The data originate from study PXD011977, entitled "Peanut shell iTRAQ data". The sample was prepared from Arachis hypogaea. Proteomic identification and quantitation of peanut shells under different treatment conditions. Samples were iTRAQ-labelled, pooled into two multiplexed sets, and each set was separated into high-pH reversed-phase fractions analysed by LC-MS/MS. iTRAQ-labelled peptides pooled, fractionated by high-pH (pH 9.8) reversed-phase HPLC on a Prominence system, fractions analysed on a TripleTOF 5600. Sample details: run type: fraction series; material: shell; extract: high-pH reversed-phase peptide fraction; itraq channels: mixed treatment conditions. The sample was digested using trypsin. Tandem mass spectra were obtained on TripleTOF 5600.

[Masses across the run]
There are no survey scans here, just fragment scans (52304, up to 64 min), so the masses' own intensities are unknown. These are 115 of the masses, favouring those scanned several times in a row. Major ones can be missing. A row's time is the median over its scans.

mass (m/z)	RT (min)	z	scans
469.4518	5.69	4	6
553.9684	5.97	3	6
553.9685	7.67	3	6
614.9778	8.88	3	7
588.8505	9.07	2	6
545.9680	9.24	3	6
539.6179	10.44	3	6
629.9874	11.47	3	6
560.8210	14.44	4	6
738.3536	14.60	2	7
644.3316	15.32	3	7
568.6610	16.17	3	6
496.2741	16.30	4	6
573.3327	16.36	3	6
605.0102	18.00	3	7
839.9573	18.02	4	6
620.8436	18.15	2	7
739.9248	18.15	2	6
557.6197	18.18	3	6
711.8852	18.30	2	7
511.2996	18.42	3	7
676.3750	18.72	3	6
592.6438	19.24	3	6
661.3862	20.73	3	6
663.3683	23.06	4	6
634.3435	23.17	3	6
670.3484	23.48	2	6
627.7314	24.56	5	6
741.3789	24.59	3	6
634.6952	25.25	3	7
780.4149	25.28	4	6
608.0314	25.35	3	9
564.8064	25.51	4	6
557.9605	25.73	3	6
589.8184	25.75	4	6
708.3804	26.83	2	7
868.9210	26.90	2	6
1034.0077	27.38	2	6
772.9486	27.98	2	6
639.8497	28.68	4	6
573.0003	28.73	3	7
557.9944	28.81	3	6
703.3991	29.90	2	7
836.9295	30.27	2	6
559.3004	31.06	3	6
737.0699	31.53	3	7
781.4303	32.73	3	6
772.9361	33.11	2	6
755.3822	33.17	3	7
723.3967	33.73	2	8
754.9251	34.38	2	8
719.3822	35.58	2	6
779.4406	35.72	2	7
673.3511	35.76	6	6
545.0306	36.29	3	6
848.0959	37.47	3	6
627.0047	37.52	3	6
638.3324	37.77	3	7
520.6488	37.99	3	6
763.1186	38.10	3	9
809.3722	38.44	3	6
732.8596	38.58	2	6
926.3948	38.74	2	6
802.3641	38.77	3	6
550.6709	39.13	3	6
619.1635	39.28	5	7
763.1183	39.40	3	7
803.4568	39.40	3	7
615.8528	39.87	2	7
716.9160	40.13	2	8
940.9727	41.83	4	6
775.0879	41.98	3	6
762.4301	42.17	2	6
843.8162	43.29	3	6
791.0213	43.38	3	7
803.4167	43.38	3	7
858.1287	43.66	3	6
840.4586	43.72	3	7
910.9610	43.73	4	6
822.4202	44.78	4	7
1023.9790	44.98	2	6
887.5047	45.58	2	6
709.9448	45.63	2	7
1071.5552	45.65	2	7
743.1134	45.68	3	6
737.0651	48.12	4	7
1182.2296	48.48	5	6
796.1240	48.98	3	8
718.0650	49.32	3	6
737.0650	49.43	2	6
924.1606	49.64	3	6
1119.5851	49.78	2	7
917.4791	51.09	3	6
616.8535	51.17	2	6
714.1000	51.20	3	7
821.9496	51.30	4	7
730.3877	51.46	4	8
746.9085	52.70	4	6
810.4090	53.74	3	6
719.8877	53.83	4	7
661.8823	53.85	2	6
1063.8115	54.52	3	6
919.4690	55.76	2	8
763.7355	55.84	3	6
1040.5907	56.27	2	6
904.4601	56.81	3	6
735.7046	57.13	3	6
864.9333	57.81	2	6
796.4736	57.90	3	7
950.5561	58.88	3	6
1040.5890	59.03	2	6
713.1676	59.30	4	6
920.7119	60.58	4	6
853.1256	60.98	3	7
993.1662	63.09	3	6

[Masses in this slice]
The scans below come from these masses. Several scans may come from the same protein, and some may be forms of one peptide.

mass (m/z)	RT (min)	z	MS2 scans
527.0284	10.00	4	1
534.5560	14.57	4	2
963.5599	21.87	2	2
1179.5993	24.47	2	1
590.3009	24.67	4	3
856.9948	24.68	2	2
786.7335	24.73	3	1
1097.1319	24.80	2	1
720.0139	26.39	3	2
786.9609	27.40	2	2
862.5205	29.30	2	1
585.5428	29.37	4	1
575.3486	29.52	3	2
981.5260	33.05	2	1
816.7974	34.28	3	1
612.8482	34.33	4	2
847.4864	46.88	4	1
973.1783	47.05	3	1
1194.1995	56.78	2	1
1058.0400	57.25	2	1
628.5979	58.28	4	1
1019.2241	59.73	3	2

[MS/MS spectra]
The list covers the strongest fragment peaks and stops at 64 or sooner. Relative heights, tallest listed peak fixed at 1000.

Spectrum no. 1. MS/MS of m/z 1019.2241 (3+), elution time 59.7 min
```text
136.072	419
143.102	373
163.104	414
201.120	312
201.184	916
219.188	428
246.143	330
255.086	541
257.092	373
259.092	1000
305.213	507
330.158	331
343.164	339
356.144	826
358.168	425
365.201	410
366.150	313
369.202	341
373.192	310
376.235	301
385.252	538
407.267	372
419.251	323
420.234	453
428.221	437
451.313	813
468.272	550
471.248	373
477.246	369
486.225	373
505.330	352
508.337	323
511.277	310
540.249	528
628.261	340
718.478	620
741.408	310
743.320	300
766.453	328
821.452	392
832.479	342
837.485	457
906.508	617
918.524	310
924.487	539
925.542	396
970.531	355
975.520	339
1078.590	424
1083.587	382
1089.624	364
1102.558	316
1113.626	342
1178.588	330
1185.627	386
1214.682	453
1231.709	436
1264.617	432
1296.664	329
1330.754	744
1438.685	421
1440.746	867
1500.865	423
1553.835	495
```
Candidates, best first: no confident match

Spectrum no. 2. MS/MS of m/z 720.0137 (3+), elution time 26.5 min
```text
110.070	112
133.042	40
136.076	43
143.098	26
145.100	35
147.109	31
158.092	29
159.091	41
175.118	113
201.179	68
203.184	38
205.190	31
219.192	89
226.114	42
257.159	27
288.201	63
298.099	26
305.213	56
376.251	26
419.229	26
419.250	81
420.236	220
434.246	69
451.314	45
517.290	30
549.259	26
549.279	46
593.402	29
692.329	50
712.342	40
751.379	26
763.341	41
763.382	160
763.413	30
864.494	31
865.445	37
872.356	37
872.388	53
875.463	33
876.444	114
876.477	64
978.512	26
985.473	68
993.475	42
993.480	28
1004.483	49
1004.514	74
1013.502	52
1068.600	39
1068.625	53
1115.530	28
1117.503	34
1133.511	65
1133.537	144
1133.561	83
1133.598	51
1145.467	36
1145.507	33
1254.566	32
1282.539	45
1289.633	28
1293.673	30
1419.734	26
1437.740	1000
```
Candidates, best first: {"[+304.2054]-DEYC[+57.0215]LC[+57.0215]HLATGDMLR": 0.90}
Protein: adenylate kinase (Ahy_A01g002415, A0A445ER63)
Peak annotations: 110.070 is immonium H | 133.042 is immonium C(cam) | 136.076 is immonium Y | 158.092 is y1-NH3 | 175.118 is y1 | 288.201 is y2 | 305.213 is cleaved tag | 419.250 is y3 | 420.236 is b1 | 549.279 is b2 | 692.329 is y6 | 712.342 is b3 | 763.382 is y7 | 872.388 is b4 | 876.477 is y8 | 985.473 is b5 | 1013.502 is y9 | 1145.507 is b6 | 1282.539 is b7

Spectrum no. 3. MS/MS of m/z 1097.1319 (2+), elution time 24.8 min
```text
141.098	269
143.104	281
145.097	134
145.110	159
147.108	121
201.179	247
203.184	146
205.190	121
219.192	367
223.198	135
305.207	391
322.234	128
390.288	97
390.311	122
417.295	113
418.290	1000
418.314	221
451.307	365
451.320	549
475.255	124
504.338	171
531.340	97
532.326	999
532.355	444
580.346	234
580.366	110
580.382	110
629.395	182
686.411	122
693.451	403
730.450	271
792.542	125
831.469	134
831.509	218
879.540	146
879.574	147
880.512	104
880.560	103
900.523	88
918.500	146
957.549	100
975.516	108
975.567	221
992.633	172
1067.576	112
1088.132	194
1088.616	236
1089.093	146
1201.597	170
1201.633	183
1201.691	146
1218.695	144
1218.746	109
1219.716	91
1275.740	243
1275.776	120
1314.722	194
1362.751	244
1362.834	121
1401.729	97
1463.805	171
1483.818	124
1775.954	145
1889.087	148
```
Candidates, best first: {"[+304.2054]-INPTTSGPEISVLEK[+304.2054]": 0.99}
Protein: H(+)-transporting two-sector ATPase (Ahy_A08g038872, A0A445BUJ9)
Peak annotations: 418.290 is b1 | 451.320 is y1 | 504.338 is a2 | 580.366 is y2 | 629.395 is b3 | 693.451 is y3 | 730.450 is b4 | 831.469 is y13++ | 879.540 is y5 | 900.523 is b6-H2O | 957.549 is b7-H2O | 992.633 is y6 | 1088.132 is precursor-H2O++ | 1088.616 is precursor-NH3++ | 1201.633 is b9 | 1201.691 is y8-NH3 | 1218.746 is y8 | 1275.740 is y9 | 1314.722 is b10 | 1362.751 is y10 | 1401.729 is b11 | 1463.805 is y11 | 1483.818 is b12-NH3 | 1775.954 is y14

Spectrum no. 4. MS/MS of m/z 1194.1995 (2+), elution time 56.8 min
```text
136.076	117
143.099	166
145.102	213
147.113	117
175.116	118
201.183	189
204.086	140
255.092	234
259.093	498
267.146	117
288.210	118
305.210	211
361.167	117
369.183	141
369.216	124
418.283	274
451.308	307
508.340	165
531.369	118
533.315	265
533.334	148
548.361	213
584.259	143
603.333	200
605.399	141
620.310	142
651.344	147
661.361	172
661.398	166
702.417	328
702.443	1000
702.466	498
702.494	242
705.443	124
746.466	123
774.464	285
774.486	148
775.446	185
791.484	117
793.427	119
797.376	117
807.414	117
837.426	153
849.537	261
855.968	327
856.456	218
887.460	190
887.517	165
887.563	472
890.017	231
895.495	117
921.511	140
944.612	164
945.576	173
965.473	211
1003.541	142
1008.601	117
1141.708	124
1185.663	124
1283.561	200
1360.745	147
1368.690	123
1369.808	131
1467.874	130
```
Candidates, best first: {"[+304.2054]-IDQIIGPVLDVAFPPGK[+304.2054]": 0.90}
Protein: H(+)-transporting two-sector ATPase (Ahy_A08g038872, A0A445BUJ9)
Peak annotations: 305.210 is cleaved tag | 508.340 is y2 | 533.315 is b2 | 605.399 is y3 | 702.443 is y4 | 774.464 is b4 | 887.563 is b5 | 1467.874 is b11

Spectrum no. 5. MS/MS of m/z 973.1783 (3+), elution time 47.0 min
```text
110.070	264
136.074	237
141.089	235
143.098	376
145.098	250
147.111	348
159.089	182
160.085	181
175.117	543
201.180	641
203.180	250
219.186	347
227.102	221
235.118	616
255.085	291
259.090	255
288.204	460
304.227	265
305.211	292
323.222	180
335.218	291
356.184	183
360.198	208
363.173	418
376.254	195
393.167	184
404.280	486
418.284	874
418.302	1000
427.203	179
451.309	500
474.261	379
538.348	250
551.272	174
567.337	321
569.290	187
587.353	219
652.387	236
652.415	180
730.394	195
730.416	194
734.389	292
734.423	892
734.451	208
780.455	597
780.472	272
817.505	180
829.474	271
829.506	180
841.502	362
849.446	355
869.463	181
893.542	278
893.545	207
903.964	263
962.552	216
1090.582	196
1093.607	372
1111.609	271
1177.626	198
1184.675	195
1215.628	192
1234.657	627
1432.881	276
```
Candidates, best first: {"[+304.2054]-LPHQIMSPGPSSFGSQLDFLGELR": 0.99}
Protein: Uncharacterized protein (Ahy_A08g037814, A0A445BRX0)
Peak annotations: 110.070 is immonium H | 175.117 is y1 | 288.204 is y2 | 418.302 is b1 | 474.261 is y4 | 587.353 is y5 | 652.415 is b3 | 734.423 is y6 | 780.472 is b4 | 849.446 is y7 | 893.545 is b5 | 903.964 is y17++ | 1090.582 is y9 | 1093.607 is b7-H2O | 1111.609 is b7 | 1177.626 is y10 | 1234.657 is y11

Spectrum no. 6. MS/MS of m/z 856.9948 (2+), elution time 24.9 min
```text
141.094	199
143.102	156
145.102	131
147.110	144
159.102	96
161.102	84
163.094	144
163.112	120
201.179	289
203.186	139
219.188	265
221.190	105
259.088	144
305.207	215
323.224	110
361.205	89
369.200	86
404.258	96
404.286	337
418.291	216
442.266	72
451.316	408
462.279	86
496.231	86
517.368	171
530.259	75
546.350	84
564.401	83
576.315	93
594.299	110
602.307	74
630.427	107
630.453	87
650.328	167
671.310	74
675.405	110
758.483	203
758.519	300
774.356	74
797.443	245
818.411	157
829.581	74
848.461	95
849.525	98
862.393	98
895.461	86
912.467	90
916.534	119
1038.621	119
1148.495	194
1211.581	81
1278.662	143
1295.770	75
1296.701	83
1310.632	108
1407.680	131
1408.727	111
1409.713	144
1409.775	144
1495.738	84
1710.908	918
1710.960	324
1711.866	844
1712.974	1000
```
Candidates, best first: {"[+304.2054]-IQEQLPSEVLPR": 0.60, "anything else": 0.40}
Protein: HIT domain-containing protein (Ahy_A04g019833, A0A445DGP8), if the peptide is right
Peak annotations: 418.291 is b1 | 546.350 is b2 | 797.443 is y7 | 848.461 is precursor-NH3++ | 916.534 is b5 | 1278.662 is y11-NH3 | 1712.974 is precursor

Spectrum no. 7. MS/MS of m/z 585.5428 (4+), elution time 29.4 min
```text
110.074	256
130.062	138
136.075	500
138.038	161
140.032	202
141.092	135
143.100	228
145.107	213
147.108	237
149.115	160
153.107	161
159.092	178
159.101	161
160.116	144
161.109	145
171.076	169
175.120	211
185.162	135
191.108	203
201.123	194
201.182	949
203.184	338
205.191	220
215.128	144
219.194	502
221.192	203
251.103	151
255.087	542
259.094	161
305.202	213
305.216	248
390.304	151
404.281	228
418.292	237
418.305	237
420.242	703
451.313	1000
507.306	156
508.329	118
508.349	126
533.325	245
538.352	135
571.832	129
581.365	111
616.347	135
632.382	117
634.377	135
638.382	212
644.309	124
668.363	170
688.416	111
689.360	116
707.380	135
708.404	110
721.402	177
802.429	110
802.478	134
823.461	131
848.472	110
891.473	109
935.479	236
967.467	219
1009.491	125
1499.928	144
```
Candidates, best first: {"[+304.2054]-DLTSMDLSYNNLC[+57.0215]GK[+304.2054]": 0.90}
Protein: Leucine-rich repeat-containing N-terminal plant-type domain-containing protein (Ahy_A03g010481, A0A445DME8)
Peak annotations: 136.075 is immonium Y | 420.242 is b1 | 451.313 is y1 | 508.349 is y2 | 533.325 is b2 | 634.377 is b3 | 668.363 is y3 | 721.402 is b4 | 967.467 is b6

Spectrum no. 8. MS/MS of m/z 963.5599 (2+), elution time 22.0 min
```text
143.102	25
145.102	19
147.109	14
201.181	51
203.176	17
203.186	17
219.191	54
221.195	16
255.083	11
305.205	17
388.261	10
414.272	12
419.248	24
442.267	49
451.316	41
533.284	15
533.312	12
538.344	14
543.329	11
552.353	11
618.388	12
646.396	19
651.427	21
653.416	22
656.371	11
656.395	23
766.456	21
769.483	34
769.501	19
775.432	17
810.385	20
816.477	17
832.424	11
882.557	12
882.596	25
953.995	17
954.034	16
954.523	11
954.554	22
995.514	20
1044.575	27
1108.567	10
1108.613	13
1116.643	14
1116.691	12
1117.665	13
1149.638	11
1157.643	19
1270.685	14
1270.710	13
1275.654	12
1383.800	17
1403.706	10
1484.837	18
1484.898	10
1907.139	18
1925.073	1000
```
Candidates, best first: {"[+304.2054]-QTLEIAEAN[+0.9840]LSK[+304.2054]": 0.35, "anything else": 0.65}
Protein: H(+)-transporting two-sector ATPase (Ahy_A08g038872, A0A445BUJ9), if the peptide is right
Peak annotations: 451.316 is y1 | 538.344 is y2 | 651.427 is y3 | 766.456 is y4 | 954.554 is precursor-H2O++ | 1275.654 is b9

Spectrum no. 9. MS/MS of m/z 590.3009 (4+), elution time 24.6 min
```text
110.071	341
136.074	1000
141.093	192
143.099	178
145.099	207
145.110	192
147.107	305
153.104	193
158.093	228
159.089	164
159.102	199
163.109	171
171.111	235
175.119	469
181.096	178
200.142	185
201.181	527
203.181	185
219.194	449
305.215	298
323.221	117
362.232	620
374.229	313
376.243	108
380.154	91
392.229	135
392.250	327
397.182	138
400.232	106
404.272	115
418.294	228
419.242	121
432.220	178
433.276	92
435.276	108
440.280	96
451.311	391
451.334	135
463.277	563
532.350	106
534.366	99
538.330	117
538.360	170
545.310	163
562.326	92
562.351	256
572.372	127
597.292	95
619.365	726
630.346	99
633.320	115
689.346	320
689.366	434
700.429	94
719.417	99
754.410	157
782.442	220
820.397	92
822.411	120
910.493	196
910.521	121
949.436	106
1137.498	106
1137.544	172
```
Candidates, best first: {"[+304.2054]-SAVGYQPTLSTEMGSLQER": 0.99}
Protein: H(+)-transporting two-sector ATPase (Ahy_A08g038872, A0A445BUJ9)
Peak annotations: 136.074 is immonium Y | 158.093 is y1-NH3 | 175.119 is y1 | 305.215 is cleaved tag | 392.250 is b1 | 432.220 is y3 | 463.277 is b2 | 534.366 is a3 | 545.310 is y4 | 562.351 is b3 | 619.365 is b4 | 689.366 is y6 | 782.442 is b5 | 820.397 is y7 | 910.493 is b6 | 949.436 is y8

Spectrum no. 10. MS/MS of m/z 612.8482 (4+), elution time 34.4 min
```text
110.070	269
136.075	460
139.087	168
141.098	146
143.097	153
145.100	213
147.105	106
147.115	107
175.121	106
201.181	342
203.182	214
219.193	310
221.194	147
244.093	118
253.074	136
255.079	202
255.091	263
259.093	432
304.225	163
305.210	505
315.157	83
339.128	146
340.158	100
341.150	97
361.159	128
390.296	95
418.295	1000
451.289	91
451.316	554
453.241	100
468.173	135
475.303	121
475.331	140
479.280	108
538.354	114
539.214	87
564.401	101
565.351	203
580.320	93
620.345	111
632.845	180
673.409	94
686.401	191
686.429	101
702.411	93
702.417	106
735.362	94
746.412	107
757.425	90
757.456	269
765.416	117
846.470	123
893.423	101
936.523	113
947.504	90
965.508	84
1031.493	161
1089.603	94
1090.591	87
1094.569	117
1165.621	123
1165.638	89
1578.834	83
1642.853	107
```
Candidates, best first: {"[+304.2054]-IPGGGALSNIVASAYAHNK[+304.2054]": 0.99}
Protein: Leucine-rich repeat-containing N-terminal plant-type domain-containing protein (Ahy_A03g010481, A0A445DME8)
Peak annotations: 110.070 is immonium H | 136.075 is immonium Y | 305.210 is cleaved tag | 340.158 is int(PGGGA) | 390.296 is a1 | 418.295 is b1 | 451.316 is y1 | 453.241 is int(PGGGAL) | 565.351 is y2 | 632.845 is y9++ | 686.401 is b5 | 702.417 is y3 | 746.412 is y11++ | 757.456 is b6 | 846.470 is y13++ | 936.523 is y5 | 1094.569 is y7 | 1165.621 is y8 | 1578.834 is y12

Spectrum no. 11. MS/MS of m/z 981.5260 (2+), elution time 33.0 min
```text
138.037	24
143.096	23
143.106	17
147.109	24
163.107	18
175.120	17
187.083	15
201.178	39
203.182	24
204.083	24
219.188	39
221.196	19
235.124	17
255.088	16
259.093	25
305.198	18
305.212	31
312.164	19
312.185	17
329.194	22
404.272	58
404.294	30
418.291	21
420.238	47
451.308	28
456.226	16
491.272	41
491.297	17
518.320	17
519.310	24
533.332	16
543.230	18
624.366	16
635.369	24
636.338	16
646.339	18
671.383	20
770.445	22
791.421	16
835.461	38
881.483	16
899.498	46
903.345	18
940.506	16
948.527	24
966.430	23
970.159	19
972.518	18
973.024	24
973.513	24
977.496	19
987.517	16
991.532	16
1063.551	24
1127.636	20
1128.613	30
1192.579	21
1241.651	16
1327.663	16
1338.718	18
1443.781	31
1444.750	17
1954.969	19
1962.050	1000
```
Candidates, best first: {"[+304.2054]-VNTTDLN[+0.9840]EVASAIGPR": 0.80, "anything else": 0.20}
Protein: Cystathionine beta-lyase, chloroplastic (Ahy_A06g026877, A0A445CM19), if the peptide is right
Peak annotations: 175.120 is y1 | 305.212 is cleaved tag | 312.164 is y3-NH3 | 329.194 is y3 | 518.320 is b2 | 671.383 is y7 | 770.445 is y8 | 835.461 is b5 | 881.483 is y9-H2O | 899.498 is y9 | 948.527 is b6 | 972.518 is precursor-H2O++ | 973.024 is precursor-NH3++ | 1063.551 is b7 | 1192.579 is b8 | 1444.750 is y14 | 1962.050 is precursor

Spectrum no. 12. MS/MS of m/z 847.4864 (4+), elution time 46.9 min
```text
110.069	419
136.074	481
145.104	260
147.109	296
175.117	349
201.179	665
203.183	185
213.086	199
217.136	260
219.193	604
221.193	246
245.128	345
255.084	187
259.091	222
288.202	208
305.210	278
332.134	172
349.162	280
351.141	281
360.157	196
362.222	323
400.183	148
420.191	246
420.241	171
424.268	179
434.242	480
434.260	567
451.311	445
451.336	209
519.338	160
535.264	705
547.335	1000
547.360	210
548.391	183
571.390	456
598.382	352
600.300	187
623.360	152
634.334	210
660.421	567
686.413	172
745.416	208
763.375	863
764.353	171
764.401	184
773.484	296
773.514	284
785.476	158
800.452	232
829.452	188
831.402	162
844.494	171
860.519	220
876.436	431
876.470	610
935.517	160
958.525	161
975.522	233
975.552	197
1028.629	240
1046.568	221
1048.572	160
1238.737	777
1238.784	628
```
Candidates, best first: {"[+304.2054]-EIILSTNSGQIGVLPNHAPIATAVDIGILR": 0.90}
Protein: H(+)-transporting two-sector ATPase (Ahy_A08g038872, A0A445BUJ9)
Peak annotations: 110.069 is immonium H | 175.117 is y1 | 288.202 is y2 | 305.210 is cleaved tag | 349.162 is int(PNH) | 434.260 is b1 | 519.338 is a2 | 547.335 is b2 | 571.390 is y5 | 660.421 is b3 | 686.413 is y6 | 773.514 is b4 | 785.476 is y7 | 1028.629 is y10 | 1238.737 is y12

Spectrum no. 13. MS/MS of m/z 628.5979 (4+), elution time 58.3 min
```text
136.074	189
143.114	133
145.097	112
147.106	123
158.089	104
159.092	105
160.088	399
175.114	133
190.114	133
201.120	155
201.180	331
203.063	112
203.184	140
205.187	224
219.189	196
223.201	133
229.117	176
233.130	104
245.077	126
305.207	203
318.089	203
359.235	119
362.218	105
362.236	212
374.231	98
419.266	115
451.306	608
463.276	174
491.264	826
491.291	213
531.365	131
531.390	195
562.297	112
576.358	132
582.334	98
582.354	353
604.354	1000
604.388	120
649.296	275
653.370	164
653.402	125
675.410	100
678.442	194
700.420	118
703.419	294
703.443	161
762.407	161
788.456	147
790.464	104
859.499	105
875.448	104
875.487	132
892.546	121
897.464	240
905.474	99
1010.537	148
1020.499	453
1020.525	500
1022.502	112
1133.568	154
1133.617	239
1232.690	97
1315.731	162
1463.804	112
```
Candidates, best first: {"[+304.2054]-GELVSDDLVVGIIDEAMK[+304.2054]": 0.99}
Protein: adenylate kinase (Ahy_A01g002415, A0A445ER63)
Peak annotations: 362.236 is b1 | 463.276 is a2 | 576.358 is a3 | 582.354 is y2 | 604.354 is b3 | 653.402 is y3 | 703.419 is b4 | 790.464 is b5 | 897.464 is y5 | 905.474 is b6 | 1010.537 is y6 | 1020.525 is b7 | 1133.617 is b8 | 1232.690 is b9

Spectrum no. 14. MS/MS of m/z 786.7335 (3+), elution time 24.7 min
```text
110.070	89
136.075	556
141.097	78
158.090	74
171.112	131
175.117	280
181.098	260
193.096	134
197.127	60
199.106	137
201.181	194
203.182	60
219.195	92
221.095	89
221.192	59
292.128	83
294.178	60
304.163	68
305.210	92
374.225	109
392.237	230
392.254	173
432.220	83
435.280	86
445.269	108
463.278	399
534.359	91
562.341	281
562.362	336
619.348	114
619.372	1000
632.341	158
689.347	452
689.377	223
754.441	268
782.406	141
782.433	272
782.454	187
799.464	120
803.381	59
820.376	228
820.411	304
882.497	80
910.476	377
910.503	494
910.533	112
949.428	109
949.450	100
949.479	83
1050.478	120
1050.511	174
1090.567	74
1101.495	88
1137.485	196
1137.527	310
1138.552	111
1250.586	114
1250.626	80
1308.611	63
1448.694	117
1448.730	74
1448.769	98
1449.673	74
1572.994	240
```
Same neutral mass as scan 9, in a different charge state and at about the same time. The peaks in common include that scan's b3, b4, b5, b6, y1, y3, y7 and y8.
Candidates, best first: {"[+304.2054]-SAVGYQPTLSTEMGSLQER": 0.99}
Protein: H(+)-transporting two-sector ATPase (Ahy_A08g038872, A0A445BUJ9)
Peak annotations: 136.075 is immonium Y | 158.090 is y1-NH3 | 171.112 is int(AV) | 175.117 is y1 | 181.098 is int(PT-H2O) | 199.106 is int(PT) | 292.128 is int(YQ) | 304.163 is y2 | 305.210 is cleaved tag | 432.220 is y3 | 435.280 is a2 | 445.269 is b2-H2O | 463.278 is b2 | 534.359 is a3 | 562.341 is b3 | 619.372 is b4 | 632.341 is y5 | 689.347 is y6 | 754.441 is a5 | 782.433 is b5 | 803.381 is y7-NH3 | 820.411 is y7 | 882.497 is a6 | 910.503 is b6 | 949.450 is y8 | 1050.478 is y9 | 1090.567 is b8-H2O | 1137.527 is y10 | 1250.586 is y11 | 1448.694 is y13

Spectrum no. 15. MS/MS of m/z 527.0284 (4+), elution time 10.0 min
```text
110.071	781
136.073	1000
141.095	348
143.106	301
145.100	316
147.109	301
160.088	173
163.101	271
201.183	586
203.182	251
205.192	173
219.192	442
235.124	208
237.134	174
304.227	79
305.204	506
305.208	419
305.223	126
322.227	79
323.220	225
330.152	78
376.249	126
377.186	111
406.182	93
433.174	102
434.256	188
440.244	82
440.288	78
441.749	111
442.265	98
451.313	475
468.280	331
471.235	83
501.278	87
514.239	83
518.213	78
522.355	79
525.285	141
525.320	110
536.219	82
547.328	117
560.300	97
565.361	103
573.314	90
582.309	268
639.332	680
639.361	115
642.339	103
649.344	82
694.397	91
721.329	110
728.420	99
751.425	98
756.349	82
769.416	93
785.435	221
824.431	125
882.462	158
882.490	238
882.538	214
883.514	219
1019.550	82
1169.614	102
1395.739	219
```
Candidates, best first: {"[+304.2054]-YGGGANYVHPGYNK[+304.2054]": 0.99}
Protein: Aquaporin (Ahy_A03g016878, A0A445E4L0)
Peak annotations: 110.071 is immonium H | 136.073 is immonium Y | 305.208 is cleaved tag | 440.288 is a1 | 441.749 is y5++ | 451.313 is y1 | 468.280 is b1 | 514.239 is int(NYVH) | 525.285 is b2 | 565.361 is y2 | 582.309 is b3 | 639.332 is b4 | 728.420 is y3 | 785.435 is y4 | 824.431 is b6 | 882.490 is y5 | 1019.550 is y6 | 1395.739 is y9

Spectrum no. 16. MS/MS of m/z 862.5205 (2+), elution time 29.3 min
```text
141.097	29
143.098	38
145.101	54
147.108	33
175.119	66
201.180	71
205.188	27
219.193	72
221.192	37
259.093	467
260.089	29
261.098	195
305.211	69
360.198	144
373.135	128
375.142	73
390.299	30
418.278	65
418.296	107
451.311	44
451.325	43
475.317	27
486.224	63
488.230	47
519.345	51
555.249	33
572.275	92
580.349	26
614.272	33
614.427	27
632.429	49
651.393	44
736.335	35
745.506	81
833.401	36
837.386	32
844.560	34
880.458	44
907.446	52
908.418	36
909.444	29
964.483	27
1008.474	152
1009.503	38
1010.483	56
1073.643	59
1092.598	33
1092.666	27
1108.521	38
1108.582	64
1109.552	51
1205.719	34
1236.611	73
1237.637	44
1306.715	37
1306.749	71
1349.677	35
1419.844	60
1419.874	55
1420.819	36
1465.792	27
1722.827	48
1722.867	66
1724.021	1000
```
Candidates, best first: {"[+304.2054]-ITILVNDAEK[+304.2054]": 0.90}
Protein: H(+)-transporting two-sector ATPase (Ahy_A08g038872, A0A445BUJ9)
Peak annotations: 305.211 is cleaved tag | 390.299 is a1 | 418.296 is b1 | 451.311 is y1 | 519.345 is b2 | 614.427 is b3-H2O | 632.429 is b3 | 651.393 is y3 | 745.506 is b4 | 880.458 is y5 | 1073.643 is b7 | 1205.719 is y8 | 1306.749 is y9

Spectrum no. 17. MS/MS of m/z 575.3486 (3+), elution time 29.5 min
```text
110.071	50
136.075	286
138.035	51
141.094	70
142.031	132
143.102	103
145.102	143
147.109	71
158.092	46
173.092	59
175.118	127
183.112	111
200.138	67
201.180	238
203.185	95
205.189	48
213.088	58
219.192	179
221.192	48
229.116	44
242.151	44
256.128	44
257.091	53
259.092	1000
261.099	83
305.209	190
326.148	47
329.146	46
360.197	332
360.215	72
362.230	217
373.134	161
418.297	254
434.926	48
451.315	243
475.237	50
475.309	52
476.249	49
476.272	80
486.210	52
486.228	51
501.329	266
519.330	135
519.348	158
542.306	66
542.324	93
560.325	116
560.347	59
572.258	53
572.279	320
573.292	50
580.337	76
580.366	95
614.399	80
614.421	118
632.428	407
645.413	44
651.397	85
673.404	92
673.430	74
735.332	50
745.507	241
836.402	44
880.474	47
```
Same neutral mass as scan 16, at another charge and at about the same time. Shared peaks include that scan's b1, b2, b3, b4, y1, y3 and y5.
Candidates, best first: {"[+304.2054]-ITILVNDAEK[+304.2054]": 0.99}
Protein: H(+)-transporting two-sector ATPase (Ahy_A08g038872, A0A445BUJ9)
Peak annotations: 329.146 is int(VND) | 418.297 is b1 | 451.315 is y1 | 501.329 is b2-H2O | 519.348 is b2 | 580.366 is y2 | 614.421 is b3-H2O | 632.428 is b3 | 651.397 is y3 | 745.507 is b4 | 880.474 is y5

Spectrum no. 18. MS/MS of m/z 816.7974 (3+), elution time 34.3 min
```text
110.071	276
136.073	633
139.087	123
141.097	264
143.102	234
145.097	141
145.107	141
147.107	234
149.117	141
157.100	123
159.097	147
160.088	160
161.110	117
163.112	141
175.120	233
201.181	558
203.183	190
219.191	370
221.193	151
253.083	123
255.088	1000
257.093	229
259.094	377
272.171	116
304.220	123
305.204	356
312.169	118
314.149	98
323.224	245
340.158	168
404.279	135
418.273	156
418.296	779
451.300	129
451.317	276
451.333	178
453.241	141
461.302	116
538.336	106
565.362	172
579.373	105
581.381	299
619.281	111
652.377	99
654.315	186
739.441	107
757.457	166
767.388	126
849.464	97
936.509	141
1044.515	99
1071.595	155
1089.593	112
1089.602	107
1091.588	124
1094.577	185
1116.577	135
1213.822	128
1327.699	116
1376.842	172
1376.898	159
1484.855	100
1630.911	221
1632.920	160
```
Same neutral mass as scan 10, at another charge and at about the same time. Shared peaks include scan 10's b1, b6, y1, y2, y5 and y7.
Candidates, best first: {"[+304.2054]-IPGGGALSNIVASAYAHNK[+304.2054]": 0.90}
Protein: Leucine-rich repeat-containing N-terminal plant-type domain-containing protein (Ahy_A03g010481, A0A445DME8)
Peak annotations: 110.071 is immonium H | 136.073 is immonium Y | 340.158 is int(PGGGA) | 418.296 is b1 | 451.317 is y1 | 453.241 is int(PGGGAL) | 565.362 is y2 | 739.441 is b6-H2O | 757.457 is b6 | 936.509 is y5 | 1071.595 is b9 | 1094.577 is y7

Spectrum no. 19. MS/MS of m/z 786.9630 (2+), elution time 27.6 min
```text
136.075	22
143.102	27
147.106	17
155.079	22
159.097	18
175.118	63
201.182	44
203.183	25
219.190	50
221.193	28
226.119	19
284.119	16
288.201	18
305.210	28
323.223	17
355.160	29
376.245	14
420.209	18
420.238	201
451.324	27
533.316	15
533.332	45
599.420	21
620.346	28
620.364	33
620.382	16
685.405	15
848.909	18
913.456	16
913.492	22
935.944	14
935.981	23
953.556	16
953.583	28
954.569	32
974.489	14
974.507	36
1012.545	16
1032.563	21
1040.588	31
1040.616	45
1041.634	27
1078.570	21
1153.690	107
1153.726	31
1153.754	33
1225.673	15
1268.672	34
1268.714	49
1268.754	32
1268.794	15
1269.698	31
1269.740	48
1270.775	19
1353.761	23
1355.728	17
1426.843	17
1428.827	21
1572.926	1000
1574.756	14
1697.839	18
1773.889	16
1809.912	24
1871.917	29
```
Candidates, best first: {"[+304.2054]-DISPQEVLVIR": 0.99}
Protein: CBM20 domain-containing protein (Ahy_B09g099418, A0A444XTP1)
Peak annotations: 175.118 is y1 | 288.201 is y2 | 305.210 is cleaved tag | 355.160 is int(PQE) | 420.238 is b1 | 533.316 is b2 | 599.420 is y5 | 620.364 is b3 | 953.583 is y8 | 974.507 is b6 | 1040.616 is y9 | 1153.690 is y10 | 1268.714 is b9-NH3 | 1572.926 is precursor

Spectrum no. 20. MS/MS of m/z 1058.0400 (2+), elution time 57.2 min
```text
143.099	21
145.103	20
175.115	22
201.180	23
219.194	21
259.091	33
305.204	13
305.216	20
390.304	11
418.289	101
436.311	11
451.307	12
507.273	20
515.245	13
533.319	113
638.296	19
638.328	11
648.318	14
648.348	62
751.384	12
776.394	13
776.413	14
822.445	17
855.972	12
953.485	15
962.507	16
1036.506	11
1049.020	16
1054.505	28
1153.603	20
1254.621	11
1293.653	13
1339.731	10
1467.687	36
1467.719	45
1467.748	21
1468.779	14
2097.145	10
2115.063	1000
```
Candidates, best first: {"[+304.2054]-LN[+0.9840]DQWVTMALMGGFAR": 0.99}
Protein: H(+)-transporting two-sector ATPase (Ahy_A08g038872, A0A445BUJ9)
Peak annotations: 390.304 is a1 | 418.289 is b1 | 507.273 is y5 | 533.319 is b2 | 638.296 is y6 | 648.348 is b3 | 751.384 is y7 | 776.413 is b4 | 822.445 is y8 | 953.485 is y9 | 962.507 is b5 | 1036.506 is y10-H2O | 1049.020 is precursor-H2O++ | 1054.505 is y10 | 1153.603 is y11 | 1293.653 is b8 | 1467.719 is y13 | 2115.063 is precursor

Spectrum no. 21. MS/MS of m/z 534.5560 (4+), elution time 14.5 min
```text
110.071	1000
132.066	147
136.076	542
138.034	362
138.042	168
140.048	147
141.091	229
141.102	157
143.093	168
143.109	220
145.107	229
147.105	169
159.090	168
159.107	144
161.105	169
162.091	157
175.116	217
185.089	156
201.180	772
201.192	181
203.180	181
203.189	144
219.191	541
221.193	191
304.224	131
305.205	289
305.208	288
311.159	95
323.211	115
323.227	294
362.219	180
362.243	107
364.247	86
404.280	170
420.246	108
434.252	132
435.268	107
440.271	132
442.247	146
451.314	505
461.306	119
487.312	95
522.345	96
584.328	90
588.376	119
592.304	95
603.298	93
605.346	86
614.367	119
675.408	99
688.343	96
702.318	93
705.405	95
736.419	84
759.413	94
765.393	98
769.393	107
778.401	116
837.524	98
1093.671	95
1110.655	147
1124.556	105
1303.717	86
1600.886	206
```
Candidates, best first: {"[+304.2054]-VGEGMSK[+304.2054]NAAMK[+304.2054]": 0.40, "anything else": 0.60}
Protein: BED-type domain-containing protein (Ahy_B05g078289, A0A444Z6S0), if the peptide is right
Peak annotations: 404.280 is b1 | 451.314 is y1 | 461.306 is b2 | 736.419 is y8-NH3++ | 778.401 is b5

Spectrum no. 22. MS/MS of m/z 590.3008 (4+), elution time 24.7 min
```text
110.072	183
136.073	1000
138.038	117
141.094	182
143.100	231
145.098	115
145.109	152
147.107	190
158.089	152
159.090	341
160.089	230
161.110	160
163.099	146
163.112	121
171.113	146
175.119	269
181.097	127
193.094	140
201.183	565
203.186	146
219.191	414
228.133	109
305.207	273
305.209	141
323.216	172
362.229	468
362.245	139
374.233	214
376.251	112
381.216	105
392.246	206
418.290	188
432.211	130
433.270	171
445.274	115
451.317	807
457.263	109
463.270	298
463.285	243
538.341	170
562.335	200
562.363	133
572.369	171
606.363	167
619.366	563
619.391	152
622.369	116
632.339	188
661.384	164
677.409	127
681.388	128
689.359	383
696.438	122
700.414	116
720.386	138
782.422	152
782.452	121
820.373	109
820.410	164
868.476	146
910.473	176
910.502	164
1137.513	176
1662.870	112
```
Same precursor as scan 9 and at about the same time. Recurring here: scan 9's b1, b2, b4, b6, y1, y6 and y7.
Candidates, best first: {"[+304.2054]-SAVGYQPTLSTEMGSLQER": 0.99}
Protein: H(+)-transporting two-sector ATPase (Ahy_A08g038872, A0A445BUJ9)
Peak annotations: 136.073 is immonium Y | 158.089 is y1-NH3 | 175.119 is y1 | 228.133 is int(AVG) | 392.246 is b1 | 445.274 is b2-H2O | 463.285 is b2 | 619.366 is b4 | 632.339 is y5 | 689.359 is y6 | 782.422 is b5 | 820.410 is y7 | 910.502 is b6 | 1137.513 is y10

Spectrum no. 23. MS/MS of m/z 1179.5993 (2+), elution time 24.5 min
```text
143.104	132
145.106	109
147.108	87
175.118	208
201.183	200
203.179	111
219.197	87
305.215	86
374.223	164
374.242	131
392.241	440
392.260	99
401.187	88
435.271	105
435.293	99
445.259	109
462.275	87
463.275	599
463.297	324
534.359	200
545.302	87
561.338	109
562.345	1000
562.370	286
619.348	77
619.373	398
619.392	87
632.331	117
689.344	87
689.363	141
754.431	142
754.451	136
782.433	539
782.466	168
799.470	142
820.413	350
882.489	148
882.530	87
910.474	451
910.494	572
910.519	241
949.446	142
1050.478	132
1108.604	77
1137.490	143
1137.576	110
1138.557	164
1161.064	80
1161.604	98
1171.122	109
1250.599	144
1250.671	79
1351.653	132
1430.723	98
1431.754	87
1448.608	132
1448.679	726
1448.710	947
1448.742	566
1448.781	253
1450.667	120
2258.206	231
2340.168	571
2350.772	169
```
The same neutral mass as scan 14, in a different charge state and at about the same time. The peaks in common include that scan's y1, y5, y6, y7, y8, y9, y11 and y13.
Candidates, best first: {"[+304.2054]-SAVGYQPTLSTEMGSLQER": 0.99}
Protein: H(+)-transporting two-sector ATPase (Ahy_A08g038872, A0A445BUJ9)
Peak annotations: 175.118 is y1 | 305.215 is cleaved tag | 392.241 is b1 | 435.293 is a2 | 463.275 is b2 | 534.359 is a3 | 545.302 is y4 | 562.345 is b3 | 619.373 is b4 | 632.331 is y5 | 689.363 is y6 | 782.433 is b5 | 820.413 is y7 | 910.494 is b6 | 949.446 is y8 | 1050.478 is y9 | 1108.604 is b8 | 1250.599 is y11 | 1351.653 is y12 | 1448.710 is y13

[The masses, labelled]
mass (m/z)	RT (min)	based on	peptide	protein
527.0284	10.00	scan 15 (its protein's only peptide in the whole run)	[+304.2054]-YGGGANYVHPGYNK[+304.2054]	Aquaporin (A0A445E4L0) (rests on one peptide)
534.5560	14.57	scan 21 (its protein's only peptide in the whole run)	[+304.2054]-VGEGMSK[+304.2054]NAAMK[+304.2054] (only a guess)	BED-type domain-containing protein (A0A444Z6S0), if the peptide is right (rests on one peptide)
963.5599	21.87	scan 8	[+304.2054]-QTLEIAEAN[+0.9840]LSK[+304.2054] (only a guess)	H(+)-transporting two-sector ATPase (A0A445BUJ9), if the peptide is right
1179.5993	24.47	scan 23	[+304.2054]-SAVGYQPTLSTEMGSLQER	H(+)-transporting two-sector ATPase (A0A445BUJ9)
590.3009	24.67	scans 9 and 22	[+304.2054]-SAVGYQPTLSTEMGSLQER	H(+)-transporting two-sector ATPase (A0A445BUJ9)
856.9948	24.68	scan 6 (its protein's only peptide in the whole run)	[+304.2054]-IQEQLPSEVLPR (uncertain)	HIT domain-containing protein (A0A445DGP8), if the peptide is right (rests on one peptide)
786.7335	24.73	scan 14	[+304.2054]-SAVGYQPTLSTEMGSLQER	H(+)-transporting two-sector ATPase (A0A445BUJ9)
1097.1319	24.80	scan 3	[+304.2054]-INPTTSGPEISVLEK[+304.2054]	H(+)-transporting two-sector ATPase (A0A445BUJ9)
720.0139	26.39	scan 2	[+304.2054]-DEYC[+57.0215]LC[+57.0215]HLATGDMLR	adenylate kinase (A0A445ER63)
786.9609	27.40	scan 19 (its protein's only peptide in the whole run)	[+304.2054]-DISPQEVLVIR	CBM20 domain-containing protein (A0A444XTP1) (rests on one peptide)
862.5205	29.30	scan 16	[+304.2054]-ITILVNDAEK[+304.2054]	H(+)-transporting two-sector ATPase (A0A445BUJ9)
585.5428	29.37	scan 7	[+304.2054]-DLTSMDLSYNNLC[+57.0215]GK[+304.2054]	Leucine-rich repeat-containing N-terminal plant-type domain-containing protein (A0A445DME8)
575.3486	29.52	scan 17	[+304.2054]-ITILVNDAEK[+304.2054]	H(+)-transporting two-sector ATPase (A0A445BUJ9)
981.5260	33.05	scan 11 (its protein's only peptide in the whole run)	[+304.2054]-VNTTDLN[+0.9840]EVASAIGPR (uncertain)	Cystathionine beta-lyase, chloroplastic (A0A445CM19), if the peptide is right (rests on one peptide)
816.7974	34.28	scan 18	[+304.2054]-IPGGGALSNIVASAYAHNK[+304.2054]	Leucine-rich repeat-containing N-terminal plant-type domain-containing protein (A0A445DME8)
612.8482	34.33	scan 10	[+304.2054]-IPGGGALSNIVASAYAHNK[+304.2054]	Leucine-rich repeat-containing N-terminal plant-type domain-containing protein (A0A445DME8)
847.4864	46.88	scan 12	[+304.2054]-EIILSTNSGQIGVLPNHAPIATAVDIGILR	H(+)-transporting two-sector ATPase (A0A445BUJ9)
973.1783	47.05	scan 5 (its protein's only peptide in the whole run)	[+304.2054]-LPHQIMSPGPSSFGSQLDFLGELR	Uncharacterized protein (A0A445BRX0) (rests on one peptide)
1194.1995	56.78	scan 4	[+304.2054]-IDQIIGPVLDVAFPPGK[+304.2054]	H(+)-transporting two-sector ATPase (A0A445BUJ9)
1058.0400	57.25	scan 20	[+304.2054]-LN[+0.9840]DQWVTMALMGGFAR	H(+)-transporting two-sector ATPase (A0A445BUJ9)
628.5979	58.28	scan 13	[+304.2054]-GELVSDDLVVGIIDEAMK[+304.2054]	adenylate kinase (A0A445ER63)
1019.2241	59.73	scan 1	unknown	-

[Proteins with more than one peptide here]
- Scans 2 and 13: 2 peptides of adenylate kinase (Ahy_A01g002415, A0A445ER63). These scans cover residues 55-69 and 89-106 of its 247 residues.
- Scans 3, 4, 9, 12, 14, 16, 17, 20, 22 and 23: 6 peptides of H(+)-transporting two-sector ATPase (Ahy_A08g038872, A0A445BUJ9). These scans cover residues 3-17, 23-39, 294-312, 481-510, 513-528 and 534-543 of its 594 residues. Scan 8 may belong here too.
- Scans 7, 10 and 18: 2 peptides of Leucine-rich repeat-containing N-terminal plant-type domain-containing protein (Ahy_A03g010481, A0A445DME8). These scans cover residues 324-357 of its 373 residues.